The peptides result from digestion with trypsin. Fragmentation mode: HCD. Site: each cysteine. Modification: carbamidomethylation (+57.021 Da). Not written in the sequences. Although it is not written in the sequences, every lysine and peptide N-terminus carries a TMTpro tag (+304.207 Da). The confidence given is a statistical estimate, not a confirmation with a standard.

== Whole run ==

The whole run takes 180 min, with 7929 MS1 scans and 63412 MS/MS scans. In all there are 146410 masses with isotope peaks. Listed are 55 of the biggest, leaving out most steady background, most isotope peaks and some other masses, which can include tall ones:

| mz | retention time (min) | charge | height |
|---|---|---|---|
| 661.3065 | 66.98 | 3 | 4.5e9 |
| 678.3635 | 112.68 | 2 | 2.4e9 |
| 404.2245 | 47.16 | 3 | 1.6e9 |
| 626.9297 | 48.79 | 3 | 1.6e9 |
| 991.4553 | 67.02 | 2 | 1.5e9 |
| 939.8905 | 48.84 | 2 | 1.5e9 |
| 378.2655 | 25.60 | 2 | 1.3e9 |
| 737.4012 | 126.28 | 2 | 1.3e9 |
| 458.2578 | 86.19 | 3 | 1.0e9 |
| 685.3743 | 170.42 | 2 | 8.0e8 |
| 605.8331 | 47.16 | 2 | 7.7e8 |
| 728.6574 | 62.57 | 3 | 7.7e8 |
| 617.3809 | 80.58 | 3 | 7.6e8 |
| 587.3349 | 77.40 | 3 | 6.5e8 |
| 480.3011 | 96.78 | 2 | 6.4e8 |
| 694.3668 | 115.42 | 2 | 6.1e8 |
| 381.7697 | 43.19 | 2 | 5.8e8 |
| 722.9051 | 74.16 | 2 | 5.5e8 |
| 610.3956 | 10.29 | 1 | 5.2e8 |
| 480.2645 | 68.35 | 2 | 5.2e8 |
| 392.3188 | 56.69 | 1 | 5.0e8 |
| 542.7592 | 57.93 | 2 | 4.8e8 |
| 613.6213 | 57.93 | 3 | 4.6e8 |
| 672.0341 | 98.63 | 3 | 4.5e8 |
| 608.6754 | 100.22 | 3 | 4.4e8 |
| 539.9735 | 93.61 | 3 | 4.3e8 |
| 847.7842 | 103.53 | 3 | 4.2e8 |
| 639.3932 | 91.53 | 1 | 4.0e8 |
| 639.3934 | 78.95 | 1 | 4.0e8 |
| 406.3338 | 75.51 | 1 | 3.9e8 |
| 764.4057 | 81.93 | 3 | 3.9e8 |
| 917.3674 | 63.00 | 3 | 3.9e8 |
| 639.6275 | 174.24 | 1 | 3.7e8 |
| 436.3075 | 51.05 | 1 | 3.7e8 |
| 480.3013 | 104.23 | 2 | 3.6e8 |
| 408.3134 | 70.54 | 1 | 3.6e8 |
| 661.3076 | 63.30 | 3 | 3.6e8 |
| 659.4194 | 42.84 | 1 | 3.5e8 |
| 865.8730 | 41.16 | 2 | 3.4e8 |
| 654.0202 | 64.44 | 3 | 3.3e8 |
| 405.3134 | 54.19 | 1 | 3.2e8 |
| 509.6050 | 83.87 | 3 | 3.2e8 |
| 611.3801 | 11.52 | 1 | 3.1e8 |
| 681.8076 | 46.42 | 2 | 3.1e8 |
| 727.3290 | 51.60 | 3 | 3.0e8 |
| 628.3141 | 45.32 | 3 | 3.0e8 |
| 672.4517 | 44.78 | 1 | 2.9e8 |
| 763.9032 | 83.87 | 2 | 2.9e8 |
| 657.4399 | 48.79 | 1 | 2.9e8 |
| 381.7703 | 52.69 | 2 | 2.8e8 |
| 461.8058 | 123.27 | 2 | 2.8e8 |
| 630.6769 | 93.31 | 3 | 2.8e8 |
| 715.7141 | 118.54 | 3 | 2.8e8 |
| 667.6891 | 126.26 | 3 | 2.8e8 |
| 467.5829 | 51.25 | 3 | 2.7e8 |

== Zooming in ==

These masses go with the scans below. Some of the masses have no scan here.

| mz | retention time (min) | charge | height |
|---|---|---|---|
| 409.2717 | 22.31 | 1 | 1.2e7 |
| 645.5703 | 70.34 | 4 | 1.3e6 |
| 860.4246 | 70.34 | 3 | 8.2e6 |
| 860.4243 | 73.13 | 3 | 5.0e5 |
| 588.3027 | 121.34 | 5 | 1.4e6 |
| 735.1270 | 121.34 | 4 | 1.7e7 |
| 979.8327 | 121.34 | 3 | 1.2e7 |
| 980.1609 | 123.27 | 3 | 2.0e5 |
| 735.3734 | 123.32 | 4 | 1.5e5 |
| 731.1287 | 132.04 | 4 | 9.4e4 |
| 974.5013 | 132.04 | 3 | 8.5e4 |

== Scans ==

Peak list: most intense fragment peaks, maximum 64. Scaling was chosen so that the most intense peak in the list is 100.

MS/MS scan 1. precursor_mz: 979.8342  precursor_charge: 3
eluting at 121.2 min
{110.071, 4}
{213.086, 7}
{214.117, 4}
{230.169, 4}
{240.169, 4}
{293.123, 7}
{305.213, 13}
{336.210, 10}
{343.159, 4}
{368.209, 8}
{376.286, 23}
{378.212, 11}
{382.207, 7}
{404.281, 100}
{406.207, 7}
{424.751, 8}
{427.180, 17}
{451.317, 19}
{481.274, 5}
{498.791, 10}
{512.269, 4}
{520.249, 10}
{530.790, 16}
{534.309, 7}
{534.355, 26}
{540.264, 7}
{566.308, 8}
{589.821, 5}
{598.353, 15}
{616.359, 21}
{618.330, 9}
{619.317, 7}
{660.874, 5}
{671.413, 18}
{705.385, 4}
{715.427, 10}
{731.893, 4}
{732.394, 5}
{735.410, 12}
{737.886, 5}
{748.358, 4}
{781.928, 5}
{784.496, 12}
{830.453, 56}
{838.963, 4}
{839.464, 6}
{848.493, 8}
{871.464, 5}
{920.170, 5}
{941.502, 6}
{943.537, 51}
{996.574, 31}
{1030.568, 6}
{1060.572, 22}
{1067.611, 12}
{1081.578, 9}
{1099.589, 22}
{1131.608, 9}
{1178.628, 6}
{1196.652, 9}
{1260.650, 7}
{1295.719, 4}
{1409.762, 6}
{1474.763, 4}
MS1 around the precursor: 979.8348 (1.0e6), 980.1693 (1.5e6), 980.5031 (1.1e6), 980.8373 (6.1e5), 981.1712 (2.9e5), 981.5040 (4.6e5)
Peptide call: VPDVDISS[Phospho]PGINVEAPDIHM[Oxidation]K (confidence 98%)
Labelled peaks: immonium H (110.071), int PD (213.086), int NV (214.117), whole tag (305.213), y3-CH4SO²⁺ (336.210), int NVE (343.159), y3²⁺ (368.209), a1 (376.286), int PGIN (382.207), b1 (404.281), y4²⁺ (424.751), int PDVD (427.180), y1 (451.317), int PGINV (481.274), y6-CH4SO²⁺ (498.791), y6²⁺ (530.790), y7-CH4SO²⁺ (534.309), y2-CH4SO (534.355), int PDVDI (540.264), y7²⁺ (566.308), y2 (598.353), b3 (616.359), y3-CH4SO (671.413), b4 (715.427), y3 (735.410), y4-CH4SO (784.496), b5 (830.453), y4 (848.493), b6 (943.537), y6-CH4SO (996.574), b7 (1030.568), y6 (1060.572), y7-CH4SO (1067.611), b8-H3PO4 (1099.589), y7 (1131.608), b9-H3PO4 (1196.652), y8 (1260.650), y9-CH4SO (1295.719), y10-CH4SO (1409.762)

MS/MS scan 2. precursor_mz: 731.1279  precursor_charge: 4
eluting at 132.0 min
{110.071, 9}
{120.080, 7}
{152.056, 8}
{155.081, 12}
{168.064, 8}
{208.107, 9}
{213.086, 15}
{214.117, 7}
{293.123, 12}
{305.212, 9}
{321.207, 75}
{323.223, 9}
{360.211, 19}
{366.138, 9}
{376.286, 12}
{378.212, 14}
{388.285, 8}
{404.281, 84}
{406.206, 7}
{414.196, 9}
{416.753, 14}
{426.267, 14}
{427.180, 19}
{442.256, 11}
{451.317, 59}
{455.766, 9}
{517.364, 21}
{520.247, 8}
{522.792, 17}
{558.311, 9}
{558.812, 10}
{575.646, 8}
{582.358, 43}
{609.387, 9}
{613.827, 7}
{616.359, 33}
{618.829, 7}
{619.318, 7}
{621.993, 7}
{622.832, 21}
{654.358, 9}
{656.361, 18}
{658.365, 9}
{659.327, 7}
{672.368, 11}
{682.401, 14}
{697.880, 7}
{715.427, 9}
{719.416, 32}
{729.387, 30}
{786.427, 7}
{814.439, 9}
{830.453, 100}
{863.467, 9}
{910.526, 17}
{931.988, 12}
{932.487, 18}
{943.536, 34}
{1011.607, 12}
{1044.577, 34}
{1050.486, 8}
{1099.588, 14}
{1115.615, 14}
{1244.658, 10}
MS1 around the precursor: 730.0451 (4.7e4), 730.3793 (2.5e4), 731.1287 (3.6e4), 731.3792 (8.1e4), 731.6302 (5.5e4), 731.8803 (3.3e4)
Compared with scan 1, this peptide measures about 16.00 Da lighter. Shared peaks include that scan's b1, b3, b4, b5, b6 and y1. Moved by the same mass, divided by the ion's charge: scan 1's y2 to 582.358, y3 to 719.416, y3²⁺ to 360.211, y4²⁺ to 416.753, y6 to 1044.577.
Peptide call: VPDVDISS[Phospho]PGINVEAPDIHMK (confidence 80%) / VPDVDIS[Phospho]SPGINVEAPDIHMK (confidence 20%)
Localization is not certain.
Labelled peaks (top candidate): immonium H (110.071), int PG (155.081), int PD (213.086), int NV (214.117), whole tag (305.212), y3²⁺ (360.211), a1 (376.286), b1 (404.281), int NVEA (414.196), y4²⁺ (416.753), int PDVD (427.180), y1 (451.317), y6²⁺ (522.792), y7²⁺ (558.311), y7²⁺ iso1 (558.812), y13³⁺ (575.646), y2 (582.358), y8-H2O²⁺ (613.827), b3 (616.359), y8²⁺ (622.832), y9²⁺ (672.368), b4 (715.427), y3 (719.416), y10²⁺ (729.387), y12²⁺ (814.439), b5 (830.453), b6 (943.536), y6 (1044.577), b8-H3PO4 (1099.588), y7 (1115.615), y8 (1244.658)

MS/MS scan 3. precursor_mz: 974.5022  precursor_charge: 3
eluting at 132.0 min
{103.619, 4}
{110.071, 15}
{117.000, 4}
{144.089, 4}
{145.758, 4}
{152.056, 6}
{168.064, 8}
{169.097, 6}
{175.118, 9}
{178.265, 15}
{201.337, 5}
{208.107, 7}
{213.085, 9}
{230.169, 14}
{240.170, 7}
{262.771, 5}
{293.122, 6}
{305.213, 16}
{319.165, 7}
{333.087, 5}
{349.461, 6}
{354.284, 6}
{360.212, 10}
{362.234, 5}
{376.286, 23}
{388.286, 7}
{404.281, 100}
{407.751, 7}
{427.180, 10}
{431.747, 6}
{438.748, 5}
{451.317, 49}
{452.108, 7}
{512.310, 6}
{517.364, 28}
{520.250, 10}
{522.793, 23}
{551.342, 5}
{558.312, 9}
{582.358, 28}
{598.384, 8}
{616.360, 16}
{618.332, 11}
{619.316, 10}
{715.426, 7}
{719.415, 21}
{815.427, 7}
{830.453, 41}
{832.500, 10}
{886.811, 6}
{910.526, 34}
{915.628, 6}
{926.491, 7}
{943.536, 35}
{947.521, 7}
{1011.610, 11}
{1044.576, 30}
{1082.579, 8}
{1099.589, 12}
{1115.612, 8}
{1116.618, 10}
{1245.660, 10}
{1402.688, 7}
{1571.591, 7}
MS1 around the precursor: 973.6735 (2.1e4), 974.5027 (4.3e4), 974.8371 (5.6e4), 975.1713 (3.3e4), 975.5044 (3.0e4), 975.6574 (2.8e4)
Relative to scan 1, the neutral mass is about 16.00 Da lighter. Shared peaks include scan 1's b1, b3, b4, b5, b6 and y1. Moved by the same mass, divided by the ion's charge: scan 1's y2 to 582.358, y3 to 719.415, y3²⁺ to 360.212, y4 to 832.500, y6 to 1044.576.
Peptide call: VPDVDISS[Phospho]PGINVEAPDIHMK (confidence 85%) / VPDVDIS[Phospho]SPGINVEAPDIHMK (confidence 15%)
Localization is not certain.
Labelled peaks (top candidate): immonium H (110.071), int AP (169.097), int PD (213.085), whole tag (305.213), y3²⁺ (360.212), a1 (376.286), b1 (404.281), int PDVD (427.180), y1 (451.317), y6²⁺ (522.793), y7²⁺ (558.312), y2 (582.358), b3 (616.360), b4 (715.426), y3 (719.415), b5 (830.453), y4 (832.500), b6 (943.536), y5 (947.521), y6 (1044.576), b8-H3PO4 (1099.589), y7 (1115.612), y7 iso1 (1116.618)

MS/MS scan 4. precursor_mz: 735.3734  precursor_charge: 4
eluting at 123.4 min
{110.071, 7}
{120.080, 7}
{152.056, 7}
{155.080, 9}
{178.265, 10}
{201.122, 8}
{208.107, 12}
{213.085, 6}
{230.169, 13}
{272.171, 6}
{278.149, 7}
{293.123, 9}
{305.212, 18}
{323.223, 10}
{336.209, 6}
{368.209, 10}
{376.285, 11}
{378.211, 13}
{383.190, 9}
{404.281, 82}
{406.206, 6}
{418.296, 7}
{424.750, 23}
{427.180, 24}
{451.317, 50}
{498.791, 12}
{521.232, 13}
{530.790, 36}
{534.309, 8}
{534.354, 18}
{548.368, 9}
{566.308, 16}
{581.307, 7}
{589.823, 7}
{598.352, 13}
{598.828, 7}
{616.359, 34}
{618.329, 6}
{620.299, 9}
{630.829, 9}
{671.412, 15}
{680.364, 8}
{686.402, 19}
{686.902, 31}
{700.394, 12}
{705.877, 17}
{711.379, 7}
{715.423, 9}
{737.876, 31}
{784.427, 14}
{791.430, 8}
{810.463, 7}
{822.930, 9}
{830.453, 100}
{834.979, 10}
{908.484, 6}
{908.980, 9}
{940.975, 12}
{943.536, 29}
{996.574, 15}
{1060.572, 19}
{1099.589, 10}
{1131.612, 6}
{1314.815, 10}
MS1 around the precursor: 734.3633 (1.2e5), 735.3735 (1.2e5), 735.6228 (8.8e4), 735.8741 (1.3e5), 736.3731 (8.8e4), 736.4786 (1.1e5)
Relative to scan 1, this peptide measures about 0.98 Da heavier. The peaks in common include that scan's y1, y2, y3²⁺, y4²⁺, y6, y6²⁺, y7 and y7²⁺.
Peptide call: VPDVDIS[Phospho]SPGIN[Deamidated]VEAPDIHM[Oxidation]K (confidence 90%)
Labelled peaks: immonium H (110.071), int PG (155.080), int PD (213.085), whole tag (305.212), y3-CH4SO²⁺ (336.209), y3²⁺ (368.209), a1 (376.285), int PGIN[Deamidated] (383.190), b1 (404.281), y4²⁺ (424.750), int PDVD (427.180), y1 (451.317), y6-CH4SO²⁺ (498.791), y6²⁺ (530.790), y7-CH4SO²⁺ (534.309), y2-CH4SO (534.354), y7²⁺ (566.308), y13³⁺ (581.307), y2 (598.352), y8-CH4SO²⁺ (598.828), b3 (616.359), y8²⁺ (630.829), y3-CH4SO (671.412), y9²⁺ (680.364), y10-CH4SO²⁺ (705.877), b4 (715.423), y10²⁺ (737.876), y12²⁺ (822.930), b5 (830.453), b6 (943.536), y6-CH4SO (996.574), y6 (1060.572), b8-H3PO4 (1099.589), y7 (1131.612)

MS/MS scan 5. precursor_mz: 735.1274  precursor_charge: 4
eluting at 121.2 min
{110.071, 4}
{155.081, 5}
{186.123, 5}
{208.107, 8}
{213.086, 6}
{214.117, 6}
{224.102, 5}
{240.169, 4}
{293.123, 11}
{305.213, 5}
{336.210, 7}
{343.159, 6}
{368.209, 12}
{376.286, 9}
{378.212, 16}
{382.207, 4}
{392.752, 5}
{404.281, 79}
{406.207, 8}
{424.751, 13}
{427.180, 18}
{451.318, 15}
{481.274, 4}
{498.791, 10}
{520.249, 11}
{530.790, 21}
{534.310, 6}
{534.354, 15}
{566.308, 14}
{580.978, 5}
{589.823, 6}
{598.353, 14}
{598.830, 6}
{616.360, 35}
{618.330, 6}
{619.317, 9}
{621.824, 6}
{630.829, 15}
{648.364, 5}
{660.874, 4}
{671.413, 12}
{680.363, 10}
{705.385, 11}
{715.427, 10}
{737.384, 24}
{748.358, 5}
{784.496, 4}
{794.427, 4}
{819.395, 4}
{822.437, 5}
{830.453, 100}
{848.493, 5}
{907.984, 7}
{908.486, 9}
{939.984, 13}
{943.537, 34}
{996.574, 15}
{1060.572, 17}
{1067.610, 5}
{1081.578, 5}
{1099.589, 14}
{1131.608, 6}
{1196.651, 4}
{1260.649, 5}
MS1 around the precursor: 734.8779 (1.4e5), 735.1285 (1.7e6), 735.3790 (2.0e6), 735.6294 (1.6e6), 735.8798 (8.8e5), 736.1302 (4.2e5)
Same neutral mass as scan 1, at another charge and at about the same time. The peaks in common include scan 1's y3²⁺, y4, y4²⁺, y6, y6²⁺, y7, y7²⁺ and y8.
Peptide call: VPDVDISS[Phospho]PGINVEAPDIHM[Oxidation]K (confidence 80%) / VPDVDIS[Phospho]SPGINVEAPDIHM[Oxidation]K (confidence 15%)
Localization is not certain.
Labelled peaks (top candidate): immonium H (110.071), int PG (155.081), int NV-CO (186.123), int PD (213.086), int NV (214.117), whole tag (305.213), y3-CH4SO²⁺ (336.210), int NVE (343.159), y3²⁺ (368.209), a1 (376.286), int PGIN (382.207), y4-CH4SO²⁺ (392.752), b1 (404.281), y4²⁺ (424.751), int PDVD (427.180), y1 (451.318), int PGINV (481.274), y6-CH4SO²⁺ (498.791), y6²⁺ (530.790), y7-CH4SO²⁺ (534.310), y2-CH4SO (534.354), y7²⁺ (566.308), y13³⁺ (580.978), y2 (598.353), y8-CH4SO²⁺ (598.830), b3 (616.360), y8-H2O²⁺ (621.824), y8²⁺ (630.829), y9-CH4SO²⁺ (648.364), y3-CH4SO (671.413), y9²⁺ (680.363), y10-CH4SO²⁺ (705.385), b4 (715.427), y10²⁺ (737.384), y4-CH4SO (784.496), y12²⁺ (822.437), b5 (830.453), y4 (848.493), b6 (943.537), y6-CH4SO (996.574), y6 (1060.572), y7-CH4SO (1067.610), b8-H3PO4 (1099.589), y7 (1131.608), b9-H3PO4 (1196.651), y8 (1260.649)

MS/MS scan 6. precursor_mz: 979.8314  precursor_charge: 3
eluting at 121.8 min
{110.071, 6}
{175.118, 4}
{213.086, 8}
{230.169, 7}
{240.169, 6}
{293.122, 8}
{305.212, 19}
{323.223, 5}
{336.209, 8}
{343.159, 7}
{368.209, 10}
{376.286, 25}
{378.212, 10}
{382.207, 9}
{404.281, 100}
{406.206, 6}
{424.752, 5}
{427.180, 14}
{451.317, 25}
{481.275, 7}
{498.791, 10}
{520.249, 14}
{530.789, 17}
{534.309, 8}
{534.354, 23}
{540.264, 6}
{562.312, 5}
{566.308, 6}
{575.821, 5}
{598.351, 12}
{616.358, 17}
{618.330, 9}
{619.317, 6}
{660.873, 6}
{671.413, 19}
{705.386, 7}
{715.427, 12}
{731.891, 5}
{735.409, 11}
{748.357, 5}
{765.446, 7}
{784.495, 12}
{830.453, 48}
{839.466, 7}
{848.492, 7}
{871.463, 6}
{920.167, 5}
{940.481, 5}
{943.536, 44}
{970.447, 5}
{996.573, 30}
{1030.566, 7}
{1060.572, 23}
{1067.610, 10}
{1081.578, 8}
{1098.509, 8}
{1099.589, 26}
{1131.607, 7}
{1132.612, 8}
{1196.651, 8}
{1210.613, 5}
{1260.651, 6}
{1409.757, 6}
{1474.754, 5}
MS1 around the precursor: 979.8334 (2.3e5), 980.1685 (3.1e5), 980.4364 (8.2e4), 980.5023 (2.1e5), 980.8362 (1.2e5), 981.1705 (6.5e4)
The same precursor as scan 1. Recurring here: scan 1's y3²⁺, y4, y4²⁺, y6, y6²⁺, y7, y7²⁺ and y8.
Peptide call: VPDVDISS[Phospho]PGINVEAPDIHM[Oxidation]K (confidence 98%)
Labelled peaks: immonium H (110.071), int PD (213.086), whole tag (305.212), y3-CH4SO²⁺ (336.209), int NVE (343.159), y3²⁺ (368.209), a1 (376.286), int PGIN (382.207), b1 (404.281), y4²⁺ (424.752), int PDVD (427.180), y1 (451.317), int PGINV (481.275), y6-CH4SO²⁺ (498.791), y6²⁺ (530.789), y7-CH4SO²⁺ (534.309), y2-CH4SO (534.354), int PDVDI (540.264), y7²⁺ (566.308), y2 (598.351), b3 (616.358), y3-CH4SO (671.413), b4 (715.427), y3 (735.409), y4-CH4SO (784.495), b5 (830.453), y4 (848.492), b6 (943.536), y6-CH4SO (996.573), b7 (1030.566), y6 (1060.572), y7-CH4SO (1067.610), b8-H3PO4 (1099.589), y7 (1131.607), y7 iso1 (1132.612), b9-H3PO4 (1196.651), y8 (1260.651), y10-CH4SO (1409.757)

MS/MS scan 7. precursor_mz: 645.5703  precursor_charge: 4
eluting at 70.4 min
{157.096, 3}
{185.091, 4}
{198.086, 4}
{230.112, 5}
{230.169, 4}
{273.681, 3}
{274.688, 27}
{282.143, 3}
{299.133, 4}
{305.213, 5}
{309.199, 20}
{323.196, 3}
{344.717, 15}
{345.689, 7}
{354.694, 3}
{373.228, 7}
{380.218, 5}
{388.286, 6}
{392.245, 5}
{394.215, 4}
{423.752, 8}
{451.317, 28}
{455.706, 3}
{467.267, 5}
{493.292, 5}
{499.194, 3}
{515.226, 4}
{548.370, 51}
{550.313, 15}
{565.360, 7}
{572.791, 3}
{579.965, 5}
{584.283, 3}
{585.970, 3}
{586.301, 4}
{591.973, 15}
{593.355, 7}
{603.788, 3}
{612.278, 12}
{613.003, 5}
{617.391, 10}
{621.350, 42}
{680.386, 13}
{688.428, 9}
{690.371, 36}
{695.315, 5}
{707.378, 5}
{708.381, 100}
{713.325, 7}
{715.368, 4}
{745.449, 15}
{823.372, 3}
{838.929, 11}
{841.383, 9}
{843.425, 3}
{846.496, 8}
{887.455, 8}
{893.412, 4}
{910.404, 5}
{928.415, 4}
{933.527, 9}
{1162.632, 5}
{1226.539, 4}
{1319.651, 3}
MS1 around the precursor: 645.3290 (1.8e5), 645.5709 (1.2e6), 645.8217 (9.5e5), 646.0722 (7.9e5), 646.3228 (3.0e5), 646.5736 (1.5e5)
Peptide call: STGASPPSCGITQSTGAS[Phospho]PK (confidence 99%)
Labelled peaks: int SP-CO (157.096), int SP (185.091), int TQ (230.112), y2²⁺ (274.688), int SPP (282.143), whole tag (305.213), y3-H3PO4²⁺ (309.199), y4-H3PO4²⁺ (344.717), y5-H3PO4²⁺ (373.228), b1 (392.245), y6-H3PO4²⁺ (423.752), y1 (451.317), y7-H3PO4²⁺ (467.267), b2 (493.292), int PPSCG (499.194), int PSCGI (515.226), y2 (548.370), b3 (550.313), a4 (593.355), int PPSCGI (612.278), y3-H3PO4 (617.391), b4 (621.350), a5 (680.386), y4-H3PO4 (688.428), b5-H2O (690.371), b5 (708.381), y3 (715.368), y5-H3PO4 (745.449), y14-H3PO4²⁺ (838.929), y5 (843.425), y6-H3PO4 (846.496), y15-H3PO4²⁺ (887.455), y7-H3PO4 (933.527), y9-H3PO4 (1162.632), b11 (1319.651)

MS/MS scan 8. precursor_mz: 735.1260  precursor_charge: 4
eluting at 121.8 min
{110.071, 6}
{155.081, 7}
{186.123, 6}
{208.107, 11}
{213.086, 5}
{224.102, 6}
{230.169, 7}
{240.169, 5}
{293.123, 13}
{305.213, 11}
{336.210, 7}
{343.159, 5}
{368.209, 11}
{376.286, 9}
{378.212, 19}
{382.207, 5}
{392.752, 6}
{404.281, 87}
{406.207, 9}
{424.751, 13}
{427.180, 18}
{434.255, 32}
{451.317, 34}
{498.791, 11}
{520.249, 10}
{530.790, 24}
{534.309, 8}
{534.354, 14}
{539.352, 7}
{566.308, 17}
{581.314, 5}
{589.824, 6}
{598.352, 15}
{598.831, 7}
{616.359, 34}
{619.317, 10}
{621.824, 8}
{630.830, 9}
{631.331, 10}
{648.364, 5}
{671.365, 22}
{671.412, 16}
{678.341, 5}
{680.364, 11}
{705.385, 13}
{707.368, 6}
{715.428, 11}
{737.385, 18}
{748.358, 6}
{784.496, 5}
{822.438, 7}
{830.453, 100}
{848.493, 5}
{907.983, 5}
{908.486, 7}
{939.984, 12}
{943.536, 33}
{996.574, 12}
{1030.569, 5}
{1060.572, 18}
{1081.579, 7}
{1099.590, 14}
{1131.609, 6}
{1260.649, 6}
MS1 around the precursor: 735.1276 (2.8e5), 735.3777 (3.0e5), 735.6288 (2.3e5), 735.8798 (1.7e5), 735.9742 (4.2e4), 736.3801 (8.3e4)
The same neutral mass as scan 6, at another charge and at about the same time. Shared peaks include that scan's y3²⁺, y4, y4²⁺, y6, y6²⁺, y7, y7²⁺ and y8.
Peptide call: VPDVDISS[Phospho]PGINVEAPDIHM[Oxidation]K (confidence 95%)
Labelled peaks: immonium H (110.071), int PG (155.081), int PD (213.086), whole tag (305.213), y3-CH4SO²⁺ (336.210), int NVE (343.159), y3²⁺ (368.209), a1 (376.286), int PGIN (382.207), y4-CH4SO²⁺ (392.752), b1 (404.281), y4²⁺ (424.751), int PDVD (427.180), y1 (451.317), y6-CH4SO²⁺ (498.791), y6²⁺ (530.790), y7-CH4SO²⁺ (534.309), y2-CH4SO (534.354), y7²⁺ (566.308), y2 (598.352), y8-CH4SO²⁺ (598.831), b3 (616.359), y8-H2O²⁺ (621.824), y8²⁺ (630.830), y8²⁺ iso1 (631.331), y9-CH4SO²⁺ (648.364), y9-H2O²⁺ (671.365), y3-CH4SO (671.412), y9²⁺ (680.364), y10-CH4SO²⁺ (705.385), b4 (715.428), y10²⁺ (737.385), y4-CH4SO (784.496), y12²⁺ (822.438), b5 (830.453), y4 (848.493), b6 (943.536), y6-CH4SO (996.574), b7 (1030.569), y6 (1060.572), b8-H3PO4 (1099.590), y7 (1131.609), y8 (1260.649)

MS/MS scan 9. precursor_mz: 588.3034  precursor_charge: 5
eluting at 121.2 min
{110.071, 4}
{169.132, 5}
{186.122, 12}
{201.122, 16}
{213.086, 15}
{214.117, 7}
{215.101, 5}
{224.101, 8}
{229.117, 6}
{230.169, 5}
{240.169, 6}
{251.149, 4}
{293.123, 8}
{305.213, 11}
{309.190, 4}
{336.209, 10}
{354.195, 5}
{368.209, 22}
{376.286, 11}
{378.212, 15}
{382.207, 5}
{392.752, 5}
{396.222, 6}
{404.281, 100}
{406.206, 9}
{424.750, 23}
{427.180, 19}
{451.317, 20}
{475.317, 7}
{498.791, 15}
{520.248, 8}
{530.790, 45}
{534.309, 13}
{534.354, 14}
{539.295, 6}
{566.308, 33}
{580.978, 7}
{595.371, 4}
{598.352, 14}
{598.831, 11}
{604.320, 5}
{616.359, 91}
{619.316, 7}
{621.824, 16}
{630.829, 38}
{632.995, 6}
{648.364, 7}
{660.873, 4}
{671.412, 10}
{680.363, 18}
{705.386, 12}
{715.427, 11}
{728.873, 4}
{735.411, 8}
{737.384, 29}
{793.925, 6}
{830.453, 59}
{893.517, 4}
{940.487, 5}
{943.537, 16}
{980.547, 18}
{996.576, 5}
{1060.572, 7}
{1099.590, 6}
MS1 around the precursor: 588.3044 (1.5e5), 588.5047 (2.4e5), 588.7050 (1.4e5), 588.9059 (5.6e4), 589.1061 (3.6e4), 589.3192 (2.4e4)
Same neutral mass as scan 1, at another charge and at about the same time. Recurring here: scan 1's y1, y2, y3, y3²⁺, y4²⁺, y6, y6²⁺ and y7²⁺.
Peptide call: VPDVDISS[Phospho]PGINVEAPDIHM[Oxidation]K (confidence 85%) / VPDVDIS[Phospho]SPGINVEAPDIHM[Oxidation]K (confidence 15%)
Localization is not certain.
Labelled peaks (top candidate): immonium H (110.071), int NV-CO (186.122), int IS (201.122), int PD (213.086), int NV (214.117), int DV (215.101), int DI (229.117), int IH (251.149), whole tag (305.213), y3-CH4SO²⁺ (336.209), y6³⁺ (354.195), y3²⁺ (368.209), a1 (376.286), int PGIN (382.207), y4-CH4SO²⁺ (392.752), b1 (404.281), y4²⁺ (424.750), int PDVD (427.180), y1 (451.317), y6-CH4SO²⁺ (498.791), y6²⁺ (530.790), y7-CH4SO²⁺ (534.309), y2-CH4SO (534.354), y7²⁺ (566.308), y13³⁺ (580.978), y2 (598.352), y8-CH4SO²⁺ (598.831), b3 (616.359), y8-H2O²⁺ (621.824), y8²⁺ (630.829), y9-CH4SO²⁺ (648.364), y3-CH4SO (671.412), y9²⁺ (680.363), y10-CH4SO²⁺ (705.386), b4 (715.427), y10-NH3²⁺ (728.873), y3 (735.411), y10²⁺ (737.384), y11²⁺ (793.925), b5 (830.453), b6 (943.537), y6-CH4SO (996.576), y6 (1060.572), b8-H3PO4 (1099.590)

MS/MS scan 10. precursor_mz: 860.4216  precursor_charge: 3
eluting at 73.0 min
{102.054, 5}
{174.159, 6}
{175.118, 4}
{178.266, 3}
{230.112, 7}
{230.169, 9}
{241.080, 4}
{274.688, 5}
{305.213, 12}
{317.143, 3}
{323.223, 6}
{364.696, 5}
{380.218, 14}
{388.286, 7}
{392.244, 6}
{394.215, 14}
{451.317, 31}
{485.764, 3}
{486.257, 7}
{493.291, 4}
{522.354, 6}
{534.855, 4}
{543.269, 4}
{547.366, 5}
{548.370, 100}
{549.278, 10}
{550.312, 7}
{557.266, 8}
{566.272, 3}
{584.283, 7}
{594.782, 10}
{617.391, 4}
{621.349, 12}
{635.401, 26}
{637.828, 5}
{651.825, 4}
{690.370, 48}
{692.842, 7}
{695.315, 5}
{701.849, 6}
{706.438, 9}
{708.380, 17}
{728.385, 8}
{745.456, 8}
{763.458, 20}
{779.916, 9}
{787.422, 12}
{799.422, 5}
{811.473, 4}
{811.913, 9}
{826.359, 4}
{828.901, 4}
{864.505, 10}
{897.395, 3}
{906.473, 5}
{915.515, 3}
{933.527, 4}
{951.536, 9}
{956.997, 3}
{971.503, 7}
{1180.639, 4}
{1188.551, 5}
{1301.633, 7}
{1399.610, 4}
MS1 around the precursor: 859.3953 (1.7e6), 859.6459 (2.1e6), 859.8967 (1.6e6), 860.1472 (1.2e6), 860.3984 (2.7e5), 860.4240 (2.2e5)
Peptide call: STGAS[Phospho]PPSCGITQSTGASPK (confidence 50%) / STGASPPS[Phospho]CGITQSTGASPK (confidence 40%)
Localization is not certain.
Labelled peaks (top candidate): int TQ (230.112), y2²⁺ (274.688), whole tag (305.213), int TQS (317.143), b1 (392.244), y1 (451.317), b2 (493.291), y2 (548.370), b3 (550.312), y3-H2O (617.391), b4 (621.349), y3 (635.401), b5-H3PO4 (690.370), y4 (706.438), y5 (763.458), b6-H3PO4 (787.422), y6 (864.505), y7-H2O (933.527), y7 (951.536), b8-H3PO4 (971.503), y9 (1180.639), b10-H3PO4 (1188.551), b11-H3PO4 (1301.633), b11 (1399.610)

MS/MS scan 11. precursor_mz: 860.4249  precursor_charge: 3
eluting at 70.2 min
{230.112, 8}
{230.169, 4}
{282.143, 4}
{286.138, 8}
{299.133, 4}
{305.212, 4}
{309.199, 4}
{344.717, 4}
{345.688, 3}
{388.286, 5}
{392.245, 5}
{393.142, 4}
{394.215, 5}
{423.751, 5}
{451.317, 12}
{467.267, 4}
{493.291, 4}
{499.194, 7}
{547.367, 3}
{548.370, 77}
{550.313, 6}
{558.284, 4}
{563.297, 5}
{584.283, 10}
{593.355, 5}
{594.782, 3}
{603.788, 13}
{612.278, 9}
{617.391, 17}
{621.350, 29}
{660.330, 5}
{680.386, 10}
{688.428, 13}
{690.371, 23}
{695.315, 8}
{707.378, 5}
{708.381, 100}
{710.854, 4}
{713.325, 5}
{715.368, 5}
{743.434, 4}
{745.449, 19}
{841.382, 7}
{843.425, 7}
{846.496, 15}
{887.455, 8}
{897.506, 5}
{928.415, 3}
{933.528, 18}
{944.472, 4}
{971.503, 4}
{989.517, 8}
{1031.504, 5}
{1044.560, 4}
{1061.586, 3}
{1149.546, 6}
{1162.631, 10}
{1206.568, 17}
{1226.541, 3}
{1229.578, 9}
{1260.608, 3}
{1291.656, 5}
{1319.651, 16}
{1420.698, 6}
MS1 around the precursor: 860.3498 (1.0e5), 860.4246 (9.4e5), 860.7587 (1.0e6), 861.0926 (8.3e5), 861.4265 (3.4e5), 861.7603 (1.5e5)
Same neutral mass as scan 7, at another charge and at about the same time. The peaks in common include that scan's b3, b4, b5, b11, y1, y2, y3 and y5.
Peptide call: STGASPPSCGITQSTGAS[Phospho]PK (confidence 99%)
Labelled peaks: int TQ (230.112), int SPP (282.143), whole tag (305.212), y3-H3PO4²⁺ (309.199), y4-H3PO4²⁺ (344.717), b1 (392.245), y6-H3PO4²⁺ (423.751), y1 (451.317), y7-H3PO4²⁺ (467.267), b2 (493.291), int PPSCG (499.194), y2 (548.370), b3 (550.313), a4 (593.355), int PPSCGI (612.278), y3-H3PO4 (617.391), b4 (621.350), a5 (680.386), y4-H3PO4 (688.428), b5-H2O (690.371), b5 (708.381), y3 (715.368), y5-H3PO4 (745.449), y5 (843.425), y6-H3PO4 (846.496), y15-H3PO4²⁺ (887.455), y7-H3PO4 (933.528), y6 (944.472), b8-H2O (971.503), b8 (989.517), y7 (1031.504), y8-H3PO4 (1061.586), b9 (1149.546), y9-H3PO4 (1162.631), b10 (1206.568), y9 (1260.608), a11 (1291.656), b11 (1319.651), b12 (1420.698)

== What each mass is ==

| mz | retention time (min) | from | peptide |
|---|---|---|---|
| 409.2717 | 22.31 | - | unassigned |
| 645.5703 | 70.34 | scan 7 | STGASPPSCGITQSTGAS[Phospho]PK |
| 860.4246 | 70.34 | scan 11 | STGASPPSCGITQSTGAS[Phospho]PK |
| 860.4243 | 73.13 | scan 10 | STGAS[Phospho]PPSCGITQSTGASPK (site uncertain) |
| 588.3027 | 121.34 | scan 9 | VPDVDISS[Phospho]PGINVEAPDIHM[Oxidation]K (site uncertain) |
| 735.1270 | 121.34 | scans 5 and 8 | VPDVDISS[Phospho]PGINVEAPDIHM[Oxidation]K |
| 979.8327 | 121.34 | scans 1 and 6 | VPDVDISS[Phospho]PGINVEAPDIHM[Oxidation]K |
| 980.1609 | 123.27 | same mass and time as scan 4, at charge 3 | VPDVDIS[Phospho]SPGIN[Deamidated]VEAPDIHM[Oxidation]K |
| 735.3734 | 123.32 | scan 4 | VPDVDIS[Phospho]SPGIN[Deamidated]VEAPDIHM[Oxidation]K |
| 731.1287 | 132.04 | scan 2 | VPDVDISS[Phospho]PGINVEAPDIHMK (site uncertain) |
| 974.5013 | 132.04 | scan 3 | VPDVDISS[Phospho]PGINVEAPDIHMK (site uncertain) |